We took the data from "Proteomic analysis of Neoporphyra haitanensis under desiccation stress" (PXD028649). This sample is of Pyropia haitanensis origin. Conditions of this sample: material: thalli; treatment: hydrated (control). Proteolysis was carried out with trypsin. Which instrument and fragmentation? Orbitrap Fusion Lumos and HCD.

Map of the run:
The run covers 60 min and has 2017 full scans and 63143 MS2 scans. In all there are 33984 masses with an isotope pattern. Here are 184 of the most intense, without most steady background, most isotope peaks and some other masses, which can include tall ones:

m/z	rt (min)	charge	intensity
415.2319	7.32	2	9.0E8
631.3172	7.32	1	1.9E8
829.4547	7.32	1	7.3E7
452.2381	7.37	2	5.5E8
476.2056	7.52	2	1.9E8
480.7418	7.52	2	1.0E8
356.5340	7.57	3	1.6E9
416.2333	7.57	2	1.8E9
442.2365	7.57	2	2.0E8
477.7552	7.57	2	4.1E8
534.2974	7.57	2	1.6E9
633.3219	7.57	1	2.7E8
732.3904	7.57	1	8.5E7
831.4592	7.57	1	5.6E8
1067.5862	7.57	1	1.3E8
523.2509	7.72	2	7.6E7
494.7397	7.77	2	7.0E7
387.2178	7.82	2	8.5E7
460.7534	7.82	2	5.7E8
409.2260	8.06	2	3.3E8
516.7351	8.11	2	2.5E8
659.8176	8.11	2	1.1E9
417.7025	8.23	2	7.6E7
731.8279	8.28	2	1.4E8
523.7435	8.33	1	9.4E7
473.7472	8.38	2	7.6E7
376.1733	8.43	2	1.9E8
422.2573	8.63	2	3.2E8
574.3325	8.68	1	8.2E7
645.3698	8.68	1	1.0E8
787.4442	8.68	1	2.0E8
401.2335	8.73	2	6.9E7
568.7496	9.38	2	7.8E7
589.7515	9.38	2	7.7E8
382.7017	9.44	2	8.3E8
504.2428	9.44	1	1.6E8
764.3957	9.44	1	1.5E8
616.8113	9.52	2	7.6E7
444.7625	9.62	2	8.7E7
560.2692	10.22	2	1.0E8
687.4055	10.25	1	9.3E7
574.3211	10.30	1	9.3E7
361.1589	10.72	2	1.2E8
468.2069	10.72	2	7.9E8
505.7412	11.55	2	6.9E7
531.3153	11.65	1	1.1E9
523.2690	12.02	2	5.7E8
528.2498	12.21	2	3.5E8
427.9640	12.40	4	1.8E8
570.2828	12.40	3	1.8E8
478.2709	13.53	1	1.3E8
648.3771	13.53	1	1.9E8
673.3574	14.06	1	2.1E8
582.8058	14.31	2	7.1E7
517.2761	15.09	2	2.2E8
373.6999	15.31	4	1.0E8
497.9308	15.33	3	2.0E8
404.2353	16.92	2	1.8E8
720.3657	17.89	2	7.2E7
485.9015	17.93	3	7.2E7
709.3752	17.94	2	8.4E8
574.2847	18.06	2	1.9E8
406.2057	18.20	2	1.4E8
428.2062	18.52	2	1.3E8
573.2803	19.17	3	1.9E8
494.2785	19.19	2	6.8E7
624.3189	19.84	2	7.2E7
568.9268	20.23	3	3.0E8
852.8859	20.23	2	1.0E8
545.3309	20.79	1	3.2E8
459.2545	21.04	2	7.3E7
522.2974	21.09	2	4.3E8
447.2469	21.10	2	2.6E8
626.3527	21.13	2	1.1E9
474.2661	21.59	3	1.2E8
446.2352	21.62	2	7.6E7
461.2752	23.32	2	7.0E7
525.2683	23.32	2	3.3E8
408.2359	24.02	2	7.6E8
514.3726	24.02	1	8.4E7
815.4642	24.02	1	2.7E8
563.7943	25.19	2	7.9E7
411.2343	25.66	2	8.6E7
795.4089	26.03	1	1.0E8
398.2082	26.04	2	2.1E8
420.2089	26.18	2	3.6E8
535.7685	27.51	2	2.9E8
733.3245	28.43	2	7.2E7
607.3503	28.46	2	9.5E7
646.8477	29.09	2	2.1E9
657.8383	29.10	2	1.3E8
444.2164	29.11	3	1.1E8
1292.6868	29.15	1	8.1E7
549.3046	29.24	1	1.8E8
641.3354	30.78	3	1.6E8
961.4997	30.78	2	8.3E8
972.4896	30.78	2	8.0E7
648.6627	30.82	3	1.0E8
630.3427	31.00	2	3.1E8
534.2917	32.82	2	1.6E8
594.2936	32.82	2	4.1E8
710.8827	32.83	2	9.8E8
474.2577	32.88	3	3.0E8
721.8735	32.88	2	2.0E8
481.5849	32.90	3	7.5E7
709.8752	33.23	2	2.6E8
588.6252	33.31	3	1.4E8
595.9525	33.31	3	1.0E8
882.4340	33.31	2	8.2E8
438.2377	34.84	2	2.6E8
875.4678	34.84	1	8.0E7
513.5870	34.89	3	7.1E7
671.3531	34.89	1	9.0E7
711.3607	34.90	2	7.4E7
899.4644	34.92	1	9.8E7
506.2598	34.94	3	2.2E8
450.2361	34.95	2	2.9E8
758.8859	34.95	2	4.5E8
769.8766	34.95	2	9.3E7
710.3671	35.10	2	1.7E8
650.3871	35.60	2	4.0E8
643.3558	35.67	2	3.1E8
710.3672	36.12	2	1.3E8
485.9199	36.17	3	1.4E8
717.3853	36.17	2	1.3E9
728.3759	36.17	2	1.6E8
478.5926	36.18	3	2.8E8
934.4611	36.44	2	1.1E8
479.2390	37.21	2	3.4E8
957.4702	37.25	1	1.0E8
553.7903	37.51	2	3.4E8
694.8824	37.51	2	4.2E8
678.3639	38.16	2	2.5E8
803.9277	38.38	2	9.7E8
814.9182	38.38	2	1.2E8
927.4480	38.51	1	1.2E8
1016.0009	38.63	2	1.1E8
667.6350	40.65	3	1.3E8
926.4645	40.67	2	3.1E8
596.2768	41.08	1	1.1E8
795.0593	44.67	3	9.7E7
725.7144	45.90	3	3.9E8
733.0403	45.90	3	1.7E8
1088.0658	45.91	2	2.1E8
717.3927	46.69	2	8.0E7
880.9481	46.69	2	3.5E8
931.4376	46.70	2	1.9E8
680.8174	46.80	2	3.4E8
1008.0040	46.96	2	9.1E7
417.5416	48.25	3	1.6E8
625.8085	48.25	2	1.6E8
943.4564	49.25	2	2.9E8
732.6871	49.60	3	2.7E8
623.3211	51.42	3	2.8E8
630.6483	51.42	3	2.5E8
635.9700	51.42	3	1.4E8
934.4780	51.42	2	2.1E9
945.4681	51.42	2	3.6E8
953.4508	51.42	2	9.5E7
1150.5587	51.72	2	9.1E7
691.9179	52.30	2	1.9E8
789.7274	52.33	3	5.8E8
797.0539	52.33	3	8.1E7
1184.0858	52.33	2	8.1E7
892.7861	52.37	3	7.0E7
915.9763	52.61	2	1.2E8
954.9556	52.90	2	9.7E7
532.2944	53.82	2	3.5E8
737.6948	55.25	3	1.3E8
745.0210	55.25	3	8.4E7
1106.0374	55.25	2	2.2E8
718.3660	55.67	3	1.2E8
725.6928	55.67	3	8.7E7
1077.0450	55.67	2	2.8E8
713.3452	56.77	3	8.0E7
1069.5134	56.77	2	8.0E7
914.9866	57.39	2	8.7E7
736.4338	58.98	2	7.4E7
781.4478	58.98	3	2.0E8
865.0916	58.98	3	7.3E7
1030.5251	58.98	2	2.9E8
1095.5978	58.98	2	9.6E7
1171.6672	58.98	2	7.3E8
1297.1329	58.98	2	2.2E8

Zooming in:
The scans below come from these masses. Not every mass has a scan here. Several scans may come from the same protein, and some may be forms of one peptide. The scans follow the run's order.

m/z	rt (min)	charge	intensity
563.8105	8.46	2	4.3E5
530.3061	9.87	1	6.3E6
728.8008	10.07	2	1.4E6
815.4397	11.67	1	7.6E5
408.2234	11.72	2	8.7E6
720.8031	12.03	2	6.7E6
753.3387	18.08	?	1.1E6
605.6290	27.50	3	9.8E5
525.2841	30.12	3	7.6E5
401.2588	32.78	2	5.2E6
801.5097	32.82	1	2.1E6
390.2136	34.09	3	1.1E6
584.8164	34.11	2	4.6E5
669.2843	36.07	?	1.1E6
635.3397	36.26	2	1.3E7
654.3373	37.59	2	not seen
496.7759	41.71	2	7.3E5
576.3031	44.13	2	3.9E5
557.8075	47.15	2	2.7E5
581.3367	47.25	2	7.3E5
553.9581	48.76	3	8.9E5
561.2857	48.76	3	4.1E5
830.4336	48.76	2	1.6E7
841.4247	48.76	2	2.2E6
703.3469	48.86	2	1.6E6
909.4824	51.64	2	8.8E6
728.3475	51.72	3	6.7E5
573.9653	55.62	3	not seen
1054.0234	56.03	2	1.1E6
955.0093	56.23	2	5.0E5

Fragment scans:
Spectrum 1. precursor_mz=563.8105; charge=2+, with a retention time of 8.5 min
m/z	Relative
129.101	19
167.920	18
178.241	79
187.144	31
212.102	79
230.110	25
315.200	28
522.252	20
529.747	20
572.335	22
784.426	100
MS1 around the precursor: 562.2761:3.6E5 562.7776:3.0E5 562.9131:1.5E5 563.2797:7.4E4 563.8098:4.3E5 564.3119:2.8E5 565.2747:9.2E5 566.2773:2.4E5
First choice: ASALPDEKPAK
Conf.: high, 90%
Not ruled out: -
Peak assignments:
- y7, 784.426
- b3-H2O, 212.102
- y3, 315.200
- b3, 230.110
- y5, 572.335
- y1-H2O, 129.101

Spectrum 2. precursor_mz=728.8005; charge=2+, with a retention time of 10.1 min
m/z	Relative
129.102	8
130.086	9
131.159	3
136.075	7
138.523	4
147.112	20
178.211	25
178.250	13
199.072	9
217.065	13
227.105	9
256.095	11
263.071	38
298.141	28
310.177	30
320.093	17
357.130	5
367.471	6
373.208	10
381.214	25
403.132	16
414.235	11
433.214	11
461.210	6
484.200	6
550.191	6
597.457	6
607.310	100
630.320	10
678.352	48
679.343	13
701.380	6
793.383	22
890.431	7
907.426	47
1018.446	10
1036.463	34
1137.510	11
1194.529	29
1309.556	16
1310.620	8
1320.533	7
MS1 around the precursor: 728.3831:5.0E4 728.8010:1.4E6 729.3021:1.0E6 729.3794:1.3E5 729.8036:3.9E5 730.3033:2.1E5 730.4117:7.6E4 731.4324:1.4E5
First choice: M[Oxidation]DGTENDAPEAYK
Conf.: very high, 99%
Not ruled out: -
Peak assignments:
- y5, 607.310
- y6, 678.352
- y8, 907.426
- b2, 263.071
- y9, 1036.463
- y2, 310.177
- y11, 1194.529
- int(APE), 298.141
- y3, 381.214
- y7, 793.383
- y1, 147.112
- b3, 320.093
- b4-H2O, 403.132
- y12, 1309.556
- y10, 1137.510
- b3-CH4SO, 256.095
- y9-H2O, 1018.446
- b2-CH4SO, 199.072
- int(PE), 227.105
- y1-NH3, 130.086
- y1-H2O, 129.102
- Y immonium, 136.075
- b5, 550.191

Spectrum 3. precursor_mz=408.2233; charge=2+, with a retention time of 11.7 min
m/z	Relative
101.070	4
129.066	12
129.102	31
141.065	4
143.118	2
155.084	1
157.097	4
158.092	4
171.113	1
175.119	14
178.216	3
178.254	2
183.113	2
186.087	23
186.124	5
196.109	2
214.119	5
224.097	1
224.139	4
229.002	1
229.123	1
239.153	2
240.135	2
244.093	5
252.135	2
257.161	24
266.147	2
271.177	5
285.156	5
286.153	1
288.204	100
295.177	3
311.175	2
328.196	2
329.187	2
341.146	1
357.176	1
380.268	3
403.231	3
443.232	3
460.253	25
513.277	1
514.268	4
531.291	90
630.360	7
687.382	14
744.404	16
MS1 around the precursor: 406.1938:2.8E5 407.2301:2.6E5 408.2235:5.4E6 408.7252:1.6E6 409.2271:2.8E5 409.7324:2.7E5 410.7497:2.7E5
First choice: AGGVAGDLR
Conf.: very high, 99%
Not ruled out: -
Peak assignments:
- y2, 288.204
- y5, 531.291
- int(GV-CO), 129.102
- y4, 460.253
- a4, 257.161
- b3, 186.087
- y8, 744.404
- y7, 687.382
- y1, 175.119
- b2, 129.066
- y6, 630.360
- int(AGD), 244.093
- b4, 285.156
- y2-NH3, 271.177
- int(GGV), 214.119
- a2, 101.070
- y5-NH3, 514.268
- a3, 158.092
- int(GV), 157.097
- y4-NH3, 443.232
- y3, 403.231
- y5²⁺, 266.147
- int(VA-CO), 143.118
- int(VA), 171.113
- int(AGDL), 357.176
- y5-H2O, 513.277

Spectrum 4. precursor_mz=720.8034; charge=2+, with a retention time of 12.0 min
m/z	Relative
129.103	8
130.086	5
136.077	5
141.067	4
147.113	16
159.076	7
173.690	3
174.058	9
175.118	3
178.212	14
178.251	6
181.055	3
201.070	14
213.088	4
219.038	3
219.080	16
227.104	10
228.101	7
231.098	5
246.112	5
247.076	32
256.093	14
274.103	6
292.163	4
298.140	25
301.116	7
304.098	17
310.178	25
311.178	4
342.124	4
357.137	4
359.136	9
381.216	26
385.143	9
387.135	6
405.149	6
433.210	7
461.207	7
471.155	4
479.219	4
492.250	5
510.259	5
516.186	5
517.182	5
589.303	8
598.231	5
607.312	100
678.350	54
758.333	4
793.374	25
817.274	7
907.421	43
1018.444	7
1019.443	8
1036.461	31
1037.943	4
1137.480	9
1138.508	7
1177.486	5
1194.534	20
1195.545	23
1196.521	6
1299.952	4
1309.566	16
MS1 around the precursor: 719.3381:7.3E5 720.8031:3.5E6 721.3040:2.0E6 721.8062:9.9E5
Against scan 2, this peptide measures about 15.99 Da lighter. Shared peaks include that scan's y3, y5, y6, y7, y8, y9, y11 and y12. Shifted by that mass: scan 2's b2 to 247.076, b3 to 304.098.
First choice: MDGTENDAPEAYK
Conf.: very high, 99%
Not ruled out: -
Peak assignments:
- y5, 607.312
- y6, 678.350
- y8, 907.421
- b2, 247.076
- y9, 1036.461
- y3, 381.216
- int(APE), 298.140
- y2, 310.178
- y7, 793.374
- y11 13C, 1195.545
- y11, 1194.534
- b3, 304.098
- y12, 1309.566
- a2, 219.080
- y1, 147.113
- int(DGT-H2O), 256.093
- int(PE), 227.104
- y1-H2O, 129.103
- y5-H2O, 589.303
- y9-NH3, 1019.443
- int(PEAY), 461.207
- b8-NH3, 817.274
- int(NDA), 301.116
- int(GT), 159.076
- y9-H2O, 1018.444
- b4-H2O, 387.135
- b4, 405.149
- int(DGT), 274.103
- Y immonium, 136.077
- int(TE), 231.098
- y1-NH3, 130.086
- y4-H2O, 492.250
- y4, 510.259
- int(GT-H2O), 141.067
- int(TE-H2O), 213.088

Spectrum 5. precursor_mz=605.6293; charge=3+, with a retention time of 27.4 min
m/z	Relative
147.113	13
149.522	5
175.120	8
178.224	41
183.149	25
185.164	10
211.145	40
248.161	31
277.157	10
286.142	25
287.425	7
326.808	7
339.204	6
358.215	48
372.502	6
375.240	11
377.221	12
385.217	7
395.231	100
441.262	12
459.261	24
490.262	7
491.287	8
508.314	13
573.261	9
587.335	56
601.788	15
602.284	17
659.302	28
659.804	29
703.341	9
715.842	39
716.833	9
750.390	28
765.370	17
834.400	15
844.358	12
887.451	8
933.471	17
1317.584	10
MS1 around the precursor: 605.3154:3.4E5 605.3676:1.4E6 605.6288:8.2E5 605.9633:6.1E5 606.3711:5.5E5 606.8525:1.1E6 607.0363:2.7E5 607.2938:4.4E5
First choice: GDIVIDGGNSHYPDSIR
Conf.: very high, 99%
Not ruled out: -
Peak assignments:
- y3-NH3, 358.215
- y13²⁺, 715.842
- y12²⁺ 13C, 659.804
- y6, 750.390
- y12²⁺, 659.302
- b3, 286.142
- y14²⁺, 765.370
- y11²⁺ 13C, 602.284
- y11²⁺, 601.788
- y3, 375.240
- y12, 1317.584
- y10²⁺, 573.261
- y7, 887.451
- y1, 175.120
- y4, 490.262
- b4, 385.217

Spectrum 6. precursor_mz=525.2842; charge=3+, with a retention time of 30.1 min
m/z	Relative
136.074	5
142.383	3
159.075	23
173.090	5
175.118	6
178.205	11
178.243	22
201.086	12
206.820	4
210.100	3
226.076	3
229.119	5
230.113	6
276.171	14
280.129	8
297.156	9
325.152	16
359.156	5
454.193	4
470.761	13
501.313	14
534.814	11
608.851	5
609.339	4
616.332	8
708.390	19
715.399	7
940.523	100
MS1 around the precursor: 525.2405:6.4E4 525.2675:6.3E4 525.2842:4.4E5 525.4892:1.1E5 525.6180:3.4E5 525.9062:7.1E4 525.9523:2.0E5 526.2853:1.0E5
First choice: SAAEFKPQVD[Methyl]VNVR
Conf.: moderate, 75%
Not ruled out: SAAEFKPQVDVNVR[Methyl] [very low, 5%]
The doubt is over which residue is modified.
Peak assignments for the first candidate:
- y8, 940.523
- b2, 159.075
- y12²⁺, 708.390
- int(FK), 276.171
- y8²⁺, 470.761
- int(AE), 201.086
- y9²⁺, 534.814
- y5, 616.332
- y6, 715.399
- y1, 175.118
- b3, 230.113
- int(VD[Methyl]), 229.119
- int(AE-CO), 173.090
- b4, 359.156

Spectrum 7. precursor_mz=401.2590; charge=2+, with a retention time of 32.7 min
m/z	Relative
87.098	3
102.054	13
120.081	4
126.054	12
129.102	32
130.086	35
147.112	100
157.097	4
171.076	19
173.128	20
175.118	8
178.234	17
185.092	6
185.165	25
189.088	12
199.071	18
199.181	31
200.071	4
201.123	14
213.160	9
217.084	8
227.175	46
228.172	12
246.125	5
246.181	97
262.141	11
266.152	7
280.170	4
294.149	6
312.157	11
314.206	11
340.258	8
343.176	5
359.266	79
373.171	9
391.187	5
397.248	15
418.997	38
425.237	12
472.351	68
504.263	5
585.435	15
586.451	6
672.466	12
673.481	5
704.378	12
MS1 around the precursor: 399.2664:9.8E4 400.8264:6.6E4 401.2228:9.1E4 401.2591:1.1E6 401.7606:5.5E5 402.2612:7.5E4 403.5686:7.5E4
First choice: ESLLLVK
Conf.: very high, 99%
Not ruled out: -
Peak assignments:
- y1, 147.112
- y2, 246.181
- y3, 359.266
- y4, 472.351
- int(LL), 227.175
- y1-NH3, 130.086
- y1-H2O, 129.102
- int(LL-CO), 199.181
- int(LV-CO), 185.165
- int(SL-CO), 173.128
- b2-H2O, 199.071
- y5, 585.435
- int(SL), 201.123
- a1, 102.054
- y6, 672.466
- b4-H2O, 425.237
- a2, 189.088
- y2-H2O, 228.172
- int(SLL), 314.206
- b3-H2O, 312.157
- int(LV), 213.160
- int(LLL), 340.258
- b2, 217.084

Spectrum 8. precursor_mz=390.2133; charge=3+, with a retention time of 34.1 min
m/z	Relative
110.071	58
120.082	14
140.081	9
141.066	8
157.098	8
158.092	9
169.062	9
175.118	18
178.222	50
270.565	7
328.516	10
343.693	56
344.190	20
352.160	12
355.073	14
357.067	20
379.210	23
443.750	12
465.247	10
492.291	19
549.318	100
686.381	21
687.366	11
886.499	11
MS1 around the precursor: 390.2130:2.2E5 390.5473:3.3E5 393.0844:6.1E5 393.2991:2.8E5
First choice: QGPSLHGLFGR
Conf.: very high, 99%
Not ruled out: -
Peak assignments:
- y5, 549.318
- H immonium, 110.071
- y6²⁺, 343.693
- y3, 379.210
- y6, 686.381
- y4, 492.291
- y1, 175.118
- F immonium, 120.082
- y8²⁺, 443.750
- b4-H2O, 352.160
- y8, 886.499
- b5-H2O, 465.247
- a2, 158.092
- b2-NH3, 169.062

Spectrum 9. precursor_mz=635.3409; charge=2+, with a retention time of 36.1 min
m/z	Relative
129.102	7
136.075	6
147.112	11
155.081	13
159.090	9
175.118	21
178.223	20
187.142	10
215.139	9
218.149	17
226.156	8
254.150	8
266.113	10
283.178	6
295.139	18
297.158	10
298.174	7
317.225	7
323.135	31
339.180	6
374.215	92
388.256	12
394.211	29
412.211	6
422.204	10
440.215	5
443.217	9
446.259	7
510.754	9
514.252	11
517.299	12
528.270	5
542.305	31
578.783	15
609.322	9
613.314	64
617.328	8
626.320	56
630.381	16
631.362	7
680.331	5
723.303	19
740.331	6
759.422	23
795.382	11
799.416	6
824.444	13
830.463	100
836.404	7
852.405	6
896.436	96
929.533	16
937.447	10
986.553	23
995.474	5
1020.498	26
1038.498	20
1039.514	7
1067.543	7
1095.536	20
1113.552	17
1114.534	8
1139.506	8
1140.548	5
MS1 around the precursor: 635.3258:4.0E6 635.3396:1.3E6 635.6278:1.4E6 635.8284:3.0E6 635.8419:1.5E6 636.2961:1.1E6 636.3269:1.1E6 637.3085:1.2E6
First choice: EGPGVAELEAVAK
Conf.: very high, 99%
Not ruled out: -
Peak assignments:
- y8, 830.463
- b4-H2O, 323.135
- y11²⁺, 542.305
- y10, 986.553
- y7, 759.422
- y2, 218.149
- y9, 929.533
- y6, 630.381
- y5, 517.299
- y4, 388.256
- y1, 147.112
- b3-H2O, 266.113
- b5-H2O, 422.204
- int(AELE), 443.217
- int(PGV), 254.150
- y1-H2O, 129.102
- b5, 440.215

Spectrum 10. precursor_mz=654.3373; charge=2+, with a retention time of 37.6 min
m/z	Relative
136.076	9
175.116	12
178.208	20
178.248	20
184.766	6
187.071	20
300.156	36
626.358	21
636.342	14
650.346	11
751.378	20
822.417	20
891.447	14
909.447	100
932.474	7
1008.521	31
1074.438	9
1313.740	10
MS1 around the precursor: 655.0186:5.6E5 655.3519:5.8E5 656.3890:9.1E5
First choice: DALVSATSGMLSR
Conf.: very high, 99%
Not ruled out: -
Peak assignments:
- y9, 909.447
- b3, 300.156
- y10, 1008.521
- b2, 187.071
- y7, 751.378
- y8, 822.417
- y9-H2O, 891.447
- y1, 175.116

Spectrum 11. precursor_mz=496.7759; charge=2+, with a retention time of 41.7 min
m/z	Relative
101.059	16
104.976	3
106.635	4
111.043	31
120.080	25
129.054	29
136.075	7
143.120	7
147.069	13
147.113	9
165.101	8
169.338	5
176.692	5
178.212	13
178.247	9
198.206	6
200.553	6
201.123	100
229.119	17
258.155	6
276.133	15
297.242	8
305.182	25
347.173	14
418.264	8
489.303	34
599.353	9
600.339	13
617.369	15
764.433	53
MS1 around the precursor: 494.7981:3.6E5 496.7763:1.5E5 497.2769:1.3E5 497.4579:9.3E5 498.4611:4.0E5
First choice: DIFQAISAK
Conf.: very high, 99%
Not ruled out: -
Peak assignments:
- a2, 201.123
- y7, 764.433
- y5, 489.303
- F immonium, 120.080
- y3, 305.182
- b2, 229.119
- int(FQ), 276.133
- int(FQA), 347.173
- y6-NH3, 600.339
- y1, 147.113
- y6-H2O, 599.353
- y4, 418.264

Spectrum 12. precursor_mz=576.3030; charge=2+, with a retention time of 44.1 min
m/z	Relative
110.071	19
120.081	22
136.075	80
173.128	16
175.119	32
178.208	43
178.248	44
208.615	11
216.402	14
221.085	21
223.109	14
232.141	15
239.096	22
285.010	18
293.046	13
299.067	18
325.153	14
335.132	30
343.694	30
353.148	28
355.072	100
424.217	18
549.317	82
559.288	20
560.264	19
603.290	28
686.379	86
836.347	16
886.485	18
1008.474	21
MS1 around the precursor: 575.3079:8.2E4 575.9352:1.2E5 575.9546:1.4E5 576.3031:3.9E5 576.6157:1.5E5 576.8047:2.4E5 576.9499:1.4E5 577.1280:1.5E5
Relative to scan 8, the neutral mass is about 17.03 Da lighter. The peaks in common include that scan's y1, y5, y6, y6²⁺ and y8.
First choice: [Gln->pyro-Glu]-QGPSLHGLFGR
Conf.: very high, 99%
Not ruled out: -
Peak assignments:
- y6, 686.379
- y5, 549.317
- y1, 175.119
- b4-H2O, 335.132
- y6²⁺, 343.694
- b6, 603.290
- b4, 353.148
- F immonium, 120.081
- H immonium, 110.071
- y8, 886.485
- y2, 232.141
- a4, 325.153

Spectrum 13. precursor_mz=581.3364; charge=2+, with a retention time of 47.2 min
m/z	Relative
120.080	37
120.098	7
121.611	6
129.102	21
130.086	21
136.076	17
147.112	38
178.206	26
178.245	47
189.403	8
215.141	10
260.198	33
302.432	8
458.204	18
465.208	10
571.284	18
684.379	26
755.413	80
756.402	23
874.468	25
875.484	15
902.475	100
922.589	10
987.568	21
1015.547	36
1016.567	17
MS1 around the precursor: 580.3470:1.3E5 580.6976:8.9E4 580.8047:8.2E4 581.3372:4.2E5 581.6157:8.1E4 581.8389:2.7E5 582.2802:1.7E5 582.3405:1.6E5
First choice: DRADLIAFLK
Conf.: very high, 99%
Not ruled out: -
Peak assignments:
- b8, 902.475
- b7, 755.413
- y1, 147.112
- F immonium, 120.080
- b9, 1015.547
- y2, 260.198
- b6, 684.379
- y1-NH3, 130.086
- a9, 987.568
- y1-H2O, 129.102
- b4, 458.204
- b5, 571.284

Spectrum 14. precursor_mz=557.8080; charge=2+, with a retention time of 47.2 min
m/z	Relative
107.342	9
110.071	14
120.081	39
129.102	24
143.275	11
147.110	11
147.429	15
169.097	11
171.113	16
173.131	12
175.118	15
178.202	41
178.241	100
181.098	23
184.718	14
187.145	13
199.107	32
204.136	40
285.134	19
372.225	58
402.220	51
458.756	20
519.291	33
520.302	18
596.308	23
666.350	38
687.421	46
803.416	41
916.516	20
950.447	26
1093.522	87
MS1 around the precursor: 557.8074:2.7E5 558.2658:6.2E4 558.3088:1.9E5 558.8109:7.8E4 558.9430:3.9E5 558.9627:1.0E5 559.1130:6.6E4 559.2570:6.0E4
First choice: PTIHFFPAGK
Conf.: very high, 99%
Not ruled out: -
Peak assignments:
- y4, 372.225
- y7²⁺, 402.220
- y7, 803.416
- y2, 204.136
- F immonium, 120.081
- y6, 666.350
- y5, 519.291
- b2, 199.107
- y1-H2O, 129.102
- b5, 596.308
- b2-H2O, 181.098
- y8²⁺, 458.756
- y8, 916.516
- int(HF), 285.134
- a2, 171.113
- H immonium, 110.071
- y1, 147.110
- int(PA), 169.097

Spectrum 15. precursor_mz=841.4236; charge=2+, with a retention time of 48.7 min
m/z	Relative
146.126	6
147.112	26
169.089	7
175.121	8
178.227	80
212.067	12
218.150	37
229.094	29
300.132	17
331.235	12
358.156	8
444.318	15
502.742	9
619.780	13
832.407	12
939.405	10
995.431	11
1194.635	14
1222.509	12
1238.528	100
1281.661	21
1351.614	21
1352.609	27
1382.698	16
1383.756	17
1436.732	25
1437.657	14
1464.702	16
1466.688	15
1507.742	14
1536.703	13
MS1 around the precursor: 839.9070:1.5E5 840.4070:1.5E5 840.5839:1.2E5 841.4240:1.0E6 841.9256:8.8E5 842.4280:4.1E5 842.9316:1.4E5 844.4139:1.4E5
First choice: NNATSSQGVLEDILAK plus a sodium ion in place of a proton (+21.982 Da), site not determined
Conf.: high, 90%
Not ruled out: -
Peak assignments:
- b12, 1238.528
- y2, 218.150
- b2, 229.094
- b13 13C, 1352.609
- y1, 147.112
- y14-NH3, 1436.732
- y12, 1281.661
- b13, 1351.614
- b3, 300.132
- y13, 1382.698
- b14, 1464.702
- y4, 444.318
- y11, 1194.635
- y3, 331.235
- b2-NH3, 212.067
- precursor-H2O²⁺, 832.407

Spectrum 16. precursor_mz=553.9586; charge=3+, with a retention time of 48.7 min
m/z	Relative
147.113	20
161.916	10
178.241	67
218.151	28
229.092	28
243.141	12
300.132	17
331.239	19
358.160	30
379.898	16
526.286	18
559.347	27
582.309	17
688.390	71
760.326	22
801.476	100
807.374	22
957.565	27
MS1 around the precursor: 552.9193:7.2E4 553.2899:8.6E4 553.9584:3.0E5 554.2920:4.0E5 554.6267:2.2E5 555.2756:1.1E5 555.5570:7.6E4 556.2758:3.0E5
Compared with scan 15, the neutral mass is about 21.98 Da lighter. Shared peaks include scan 15's b2, b3, y1, y2 and y3.
First choice: NNATSSQGVLEDILAK
Conf.: very high, 99%
Not ruled out: -
Peak assignments:
- y7, 801.476
- y6, 688.390
- int(LED), 358.160
- y2, 218.151
- b2, 229.092
- y5, 559.347
- y9, 957.565
- b8, 760.326
- y1, 147.113
- y3, 331.239
- b3, 300.132

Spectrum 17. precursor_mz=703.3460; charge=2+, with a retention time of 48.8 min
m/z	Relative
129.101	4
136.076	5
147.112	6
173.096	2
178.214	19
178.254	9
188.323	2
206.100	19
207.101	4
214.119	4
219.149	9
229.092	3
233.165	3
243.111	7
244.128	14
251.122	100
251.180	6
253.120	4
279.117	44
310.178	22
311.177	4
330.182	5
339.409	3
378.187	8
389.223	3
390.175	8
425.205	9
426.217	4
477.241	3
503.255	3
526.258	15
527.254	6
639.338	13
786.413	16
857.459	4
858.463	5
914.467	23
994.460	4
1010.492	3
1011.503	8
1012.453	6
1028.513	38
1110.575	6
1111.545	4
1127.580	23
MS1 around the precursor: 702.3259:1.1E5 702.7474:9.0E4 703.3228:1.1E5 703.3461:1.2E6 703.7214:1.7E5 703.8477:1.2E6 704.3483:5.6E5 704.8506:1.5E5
First choice: MFVNGAFLTDYK
Conf.: very high, 99%
Not ruled out: -
Peak assignments:
- a2, 251.122
- b2, 279.117
- y9, 1028.513
- y10, 1127.580
- y8, 914.467
- y2, 310.178
- y6, 786.413
- y4, 526.258
- y5, 639.338
- y3, 425.205
- b3, 378.187
- int(NGA), 243.111
- y1, 147.112
- Y immonium, 136.076
- int(VN), 214.119
- y9-H2O, 1010.492
- int(GAFL), 389.223
- int(FLTD), 477.241

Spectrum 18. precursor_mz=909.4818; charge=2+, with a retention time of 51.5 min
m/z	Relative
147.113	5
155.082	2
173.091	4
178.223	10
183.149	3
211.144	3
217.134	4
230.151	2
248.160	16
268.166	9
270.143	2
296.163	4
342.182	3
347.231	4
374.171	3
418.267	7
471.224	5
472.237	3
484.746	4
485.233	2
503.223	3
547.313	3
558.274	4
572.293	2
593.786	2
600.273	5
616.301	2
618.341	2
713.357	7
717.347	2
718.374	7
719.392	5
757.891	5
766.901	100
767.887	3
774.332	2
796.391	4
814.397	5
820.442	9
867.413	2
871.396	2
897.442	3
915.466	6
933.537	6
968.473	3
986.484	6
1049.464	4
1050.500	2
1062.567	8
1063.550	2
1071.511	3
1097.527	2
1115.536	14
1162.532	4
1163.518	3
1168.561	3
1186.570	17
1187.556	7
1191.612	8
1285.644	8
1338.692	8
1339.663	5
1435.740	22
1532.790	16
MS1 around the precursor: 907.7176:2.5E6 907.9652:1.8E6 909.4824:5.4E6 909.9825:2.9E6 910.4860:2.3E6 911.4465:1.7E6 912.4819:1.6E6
First choice: not identified

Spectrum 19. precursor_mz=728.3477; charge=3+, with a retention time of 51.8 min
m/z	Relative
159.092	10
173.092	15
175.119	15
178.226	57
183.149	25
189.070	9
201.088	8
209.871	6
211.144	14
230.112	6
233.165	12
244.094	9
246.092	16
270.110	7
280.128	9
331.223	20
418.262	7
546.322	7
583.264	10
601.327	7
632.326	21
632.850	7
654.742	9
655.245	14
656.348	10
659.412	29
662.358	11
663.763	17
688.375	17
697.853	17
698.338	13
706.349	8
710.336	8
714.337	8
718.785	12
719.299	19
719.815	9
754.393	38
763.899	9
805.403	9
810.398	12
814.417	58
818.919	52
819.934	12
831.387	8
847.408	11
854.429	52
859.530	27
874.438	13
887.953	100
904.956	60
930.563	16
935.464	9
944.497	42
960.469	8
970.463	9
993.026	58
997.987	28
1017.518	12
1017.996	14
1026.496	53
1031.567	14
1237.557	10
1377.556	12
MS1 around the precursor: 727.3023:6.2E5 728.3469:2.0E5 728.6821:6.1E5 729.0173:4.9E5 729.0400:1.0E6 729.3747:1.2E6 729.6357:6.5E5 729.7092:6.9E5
First choice: MGGETAELMSQALAFEADRR
Conf.: very high, 99%
Not ruled out: -
Peak assignments:
- y16²⁺, 904.956
- y19²⁺, 1026.496
- y14²⁺, 818.919
- y15²⁺, 854.429
- y13²⁺, 754.393
- y18²⁺, 997.987
- y11²⁺, 632.326
- y2, 331.223
- y12²⁺, 697.853
- b3, 246.092
- y1, 175.119
- y19-NH3²⁺, 1017.996
- y14-NH3²⁺, 810.398
- y7-NH3, 847.408
- int(GGE), 244.094
- b2, 189.070
- y17-H2O²⁺, 960.469

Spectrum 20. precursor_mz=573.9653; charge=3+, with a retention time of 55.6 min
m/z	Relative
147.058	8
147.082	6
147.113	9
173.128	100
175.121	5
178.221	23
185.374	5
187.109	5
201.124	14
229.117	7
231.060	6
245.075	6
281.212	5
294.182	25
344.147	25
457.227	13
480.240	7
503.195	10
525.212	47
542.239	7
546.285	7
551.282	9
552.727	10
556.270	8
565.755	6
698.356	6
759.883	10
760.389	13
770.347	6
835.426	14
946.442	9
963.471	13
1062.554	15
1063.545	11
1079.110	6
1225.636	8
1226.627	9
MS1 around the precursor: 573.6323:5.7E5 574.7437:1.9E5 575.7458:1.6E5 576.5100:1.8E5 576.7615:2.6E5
First choice: SIDDLLVQHFAADFK at M+1
Conf.: very high, 99%
Not ruled out: -
Peak assignments:
- a2, 173.128
- y2, 294.182
- int(IDD), 344.147
- y9, 1062.554
- b2, 201.124
- y7, 835.426
- y8, 963.471
- y13²⁺ 13C, 760.389
- int(IDDL), 457.227
- y13²⁺, 759.883
- y5, 551.282
- y1, 147.113
- y8-NH3, 946.442
- y4, 480.240
- int(ID), 229.117
- y6, 698.356
- int(DD), 231.060

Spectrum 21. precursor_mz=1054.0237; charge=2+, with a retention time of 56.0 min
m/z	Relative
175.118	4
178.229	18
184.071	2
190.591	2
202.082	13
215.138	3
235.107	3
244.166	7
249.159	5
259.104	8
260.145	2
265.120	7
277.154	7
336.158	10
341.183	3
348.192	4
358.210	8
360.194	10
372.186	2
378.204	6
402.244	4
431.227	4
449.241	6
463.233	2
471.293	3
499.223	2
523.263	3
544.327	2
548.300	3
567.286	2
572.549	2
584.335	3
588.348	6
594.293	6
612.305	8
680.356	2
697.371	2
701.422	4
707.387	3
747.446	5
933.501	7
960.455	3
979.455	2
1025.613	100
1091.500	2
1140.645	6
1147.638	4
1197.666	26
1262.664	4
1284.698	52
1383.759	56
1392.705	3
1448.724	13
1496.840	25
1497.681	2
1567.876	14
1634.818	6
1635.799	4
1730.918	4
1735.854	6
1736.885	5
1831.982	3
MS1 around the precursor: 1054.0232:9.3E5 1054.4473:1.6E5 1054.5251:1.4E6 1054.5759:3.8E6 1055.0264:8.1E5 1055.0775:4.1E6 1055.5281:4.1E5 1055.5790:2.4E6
First choice: NSGITWGEDTLGEYLINPK
Conf.: very high, 99%
Not ruled out: -
Peak assignments:
- b2, 202.082
- y13, 1448.724
- b3, 259.104
- y3, 358.210
- y8, 933.501
- y2, 244.166
- y15, 1735.854
- y14, 1634.818
- y6, 747.446
- y10, 1147.638
- y11, 1262.664
- y4, 471.293
- y3-NH3, 341.183
- b4, 372.186
- b2-H2O, 184.071
Looks chimeric with: YLTYAIVSGDPNILSVNIR, 2+, precursor 1054.58. Ions: y1 175.118, b2 277.154, b3 378.204, y3 402.244, y5 588.348, b5 612.305, y9 1025.613, y10 1140.645, y11 1197.666, y12 1284.698, y13 1383.759, y14 1496.840, y15 1567.876, y17 1831.982

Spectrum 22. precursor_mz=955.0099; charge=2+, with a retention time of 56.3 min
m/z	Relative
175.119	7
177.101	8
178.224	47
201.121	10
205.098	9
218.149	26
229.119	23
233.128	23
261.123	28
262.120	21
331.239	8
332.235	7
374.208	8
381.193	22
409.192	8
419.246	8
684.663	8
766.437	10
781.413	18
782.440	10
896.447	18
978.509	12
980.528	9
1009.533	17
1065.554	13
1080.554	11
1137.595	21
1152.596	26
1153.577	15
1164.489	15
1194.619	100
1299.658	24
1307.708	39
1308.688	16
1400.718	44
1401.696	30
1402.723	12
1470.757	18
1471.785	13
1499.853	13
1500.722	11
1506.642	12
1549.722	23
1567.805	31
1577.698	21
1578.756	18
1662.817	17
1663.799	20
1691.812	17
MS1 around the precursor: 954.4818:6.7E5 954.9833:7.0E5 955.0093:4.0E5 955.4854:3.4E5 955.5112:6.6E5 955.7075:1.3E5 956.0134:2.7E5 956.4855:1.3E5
First choice: VELPYLGGAIDTTLQYR
Conf.: very high, 99%
Not ruled out: -
Peak assignments:
- y11, 1194.619
- y12, 1307.708
- y14, 1567.805
- b2, 229.119
- y10, 1137.595
- y7, 896.447
- y6, 781.413
- y13, 1470.757
- y8, 1009.533
- y9, 1080.554
- a2, 201.121
- int(LPY), 374.208
- y1, 175.119

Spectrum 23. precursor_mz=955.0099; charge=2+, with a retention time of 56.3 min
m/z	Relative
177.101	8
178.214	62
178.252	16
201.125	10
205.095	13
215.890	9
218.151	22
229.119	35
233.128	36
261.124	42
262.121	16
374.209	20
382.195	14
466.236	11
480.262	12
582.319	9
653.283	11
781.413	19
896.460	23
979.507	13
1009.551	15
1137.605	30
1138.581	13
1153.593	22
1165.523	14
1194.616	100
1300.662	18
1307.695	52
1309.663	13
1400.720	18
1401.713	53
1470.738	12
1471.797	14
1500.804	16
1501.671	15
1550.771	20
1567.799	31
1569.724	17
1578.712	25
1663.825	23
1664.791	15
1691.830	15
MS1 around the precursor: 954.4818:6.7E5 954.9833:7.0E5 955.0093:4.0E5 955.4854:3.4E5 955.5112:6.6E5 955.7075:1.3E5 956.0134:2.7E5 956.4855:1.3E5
Same precursor as scan 22 and at about the same time. Shared peaks include scan 22's y6, y7, y8, y10, y11, y12, y13 and y14.
First choice: VELPYLGGAIDTTLQYR
Conf.: very high, 99%
Not ruled out: -
Peak assignments:
- y11, 1194.616
- y12, 1307.695
- b2, 229.119
- y14, 1567.799
- y10, 1137.605
- y7, 896.460
- int(LPY), 374.209
- y14-NH3, 1550.771
- y6, 781.413
- y8, 1009.551
- y13, 1470.738
- y3, 466.236
- a2, 201.125

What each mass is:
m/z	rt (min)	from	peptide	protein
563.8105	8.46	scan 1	ASALPDEKPAK	Uncharacterized protein (A0ACC3CDX1)
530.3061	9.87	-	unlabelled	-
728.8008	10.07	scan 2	M[Oxidation]DGTENDAPEAYK	Uncharacterized protein (A0ACC3BSA1)
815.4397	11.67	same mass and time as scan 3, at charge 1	AGGVAGDLR	Uncharacterized protein (A0ACC3BW14)
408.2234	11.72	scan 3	AGGVAGDLR	Uncharacterized protein (A0ACC3BW14)
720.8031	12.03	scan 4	MDGTENDAPEAYK	Uncharacterized protein (A0ACC3BSA1)
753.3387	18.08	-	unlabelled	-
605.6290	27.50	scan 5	GDIVIDGGNSHYPDSIR	Uncharacterized protein (A0ACC3BJZ7)
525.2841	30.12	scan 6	SAAEFKPQVD[Methyl]VNVR (uncertain)	Uncharacterized protein (A0ACC3CDX1), if the peptide is right
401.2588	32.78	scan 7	ESLLLVK	Uncharacterized protein (A0ACC3BSA1)
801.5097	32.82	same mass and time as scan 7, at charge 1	ESLLLVK	Uncharacterized protein (A0ACC3BSA1)
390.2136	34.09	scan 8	QGPSLHGLFGR	Uncharacterized protein (A0ACC3C139)
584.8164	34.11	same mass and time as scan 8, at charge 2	QGPSLHGLFGR	Uncharacterized protein (A0ACC3C139)
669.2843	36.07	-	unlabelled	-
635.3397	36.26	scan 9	EGPGVAELEAVAK	Uncharacterized protein (A0ACC3BSA1)
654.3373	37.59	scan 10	DALVSATSGMLSR	Uncharacterized protein (A0ACC3CDX1)
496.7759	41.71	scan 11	DIFQAISAK	Uncharacterized protein (A0ACC3BJZ7)
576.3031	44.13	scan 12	[Gln->pyro-Glu]-QGPSLHGLFGR	Uncharacterized protein (A0ACC3C139)
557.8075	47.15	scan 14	PTIHFFPAGK	Uncharacterized protein (A0ACC3BSA1)
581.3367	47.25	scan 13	DRADLIAFLK	Uncharacterized protein (A0ACC3C139)
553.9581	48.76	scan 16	NNATSSQGVLEDILAK	Uncharacterized protein (A0ACC3BW14)
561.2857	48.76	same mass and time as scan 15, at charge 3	NNATSSQGVLEDILAK with a sodium ion in place of a proton (+21.982 Da); the site is not settled	Uncharacterized protein (A0ACC3BW14)
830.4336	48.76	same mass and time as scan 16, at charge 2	NNATSSQGVLEDILAK	Uncharacterized protein (A0ACC3BW14)
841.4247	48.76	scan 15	NNATSSQGVLEDILAK plus a sodium ion in place of a proton (+21.982 Da), site not determined	Uncharacterized protein (A0ACC3BW14)
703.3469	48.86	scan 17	MFVNGAFLTDYK	Uncharacterized protein (A0ACC3BSA1)
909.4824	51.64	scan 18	unlabelled	-
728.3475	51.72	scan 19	MGGETAELMSQALAFEADRR	Uncharacterized protein (A0ACC3BJS5)
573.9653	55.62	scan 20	SIDDLLVQHFAADFK at M+1	Uncharacterized protein (A0ACC3CDX1)
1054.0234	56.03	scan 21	NSGITWGEDTLGEYLINPK	Uncharacterized protein (A0ACC3C139)
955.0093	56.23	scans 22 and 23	VELPYLGGAIDTTLQYR	Uncharacterized protein (A0ACC3CDX1)

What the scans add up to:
- Scans 1, 10, 20, 22 and 23: 4 peptides of Uncharacterized protein (I4F81_010761, A0ACC3CDX1, Pyropia yezoensis). These scans cover residues 189-199, 237-251, 441-457 and 736-748 of its 933 residues. Scan 6 may belong here too.
- Scans 2, 4, 7, 9, 14 and 17: 5 peptides of Uncharacterized protein (I4F81_003466, A0ACC3BSA1, Pyropia yezoensis). These scans cover residues 672-678, 732-743, 902-914, 1060-1072 and 1077-1086 of its 1176 residues.
- Scans 3, 15 and 16: 2 peptides of Uncharacterized protein (I4F81_004686, A0ACC3BW14, Pyropia yezoensis). These scans cover residues 95-103 and 113-128 of its 178 residues.
- Scans 5 and 11: 2 peptides of Uncharacterized protein (I4F81_000527, A0ACC3BJZ7, Pyropia yezoensis). These scans cover residues 345-361 and 405-413 of its 739 residues.
- Scans 8, 12, 13 and 21: 3 peptides of Uncharacterized protein (I4F81_006421, A0ACC3C139, Pyropia yezoensis). These scans cover residues 217-227, 243-261 and 279-288 of its 292 residues.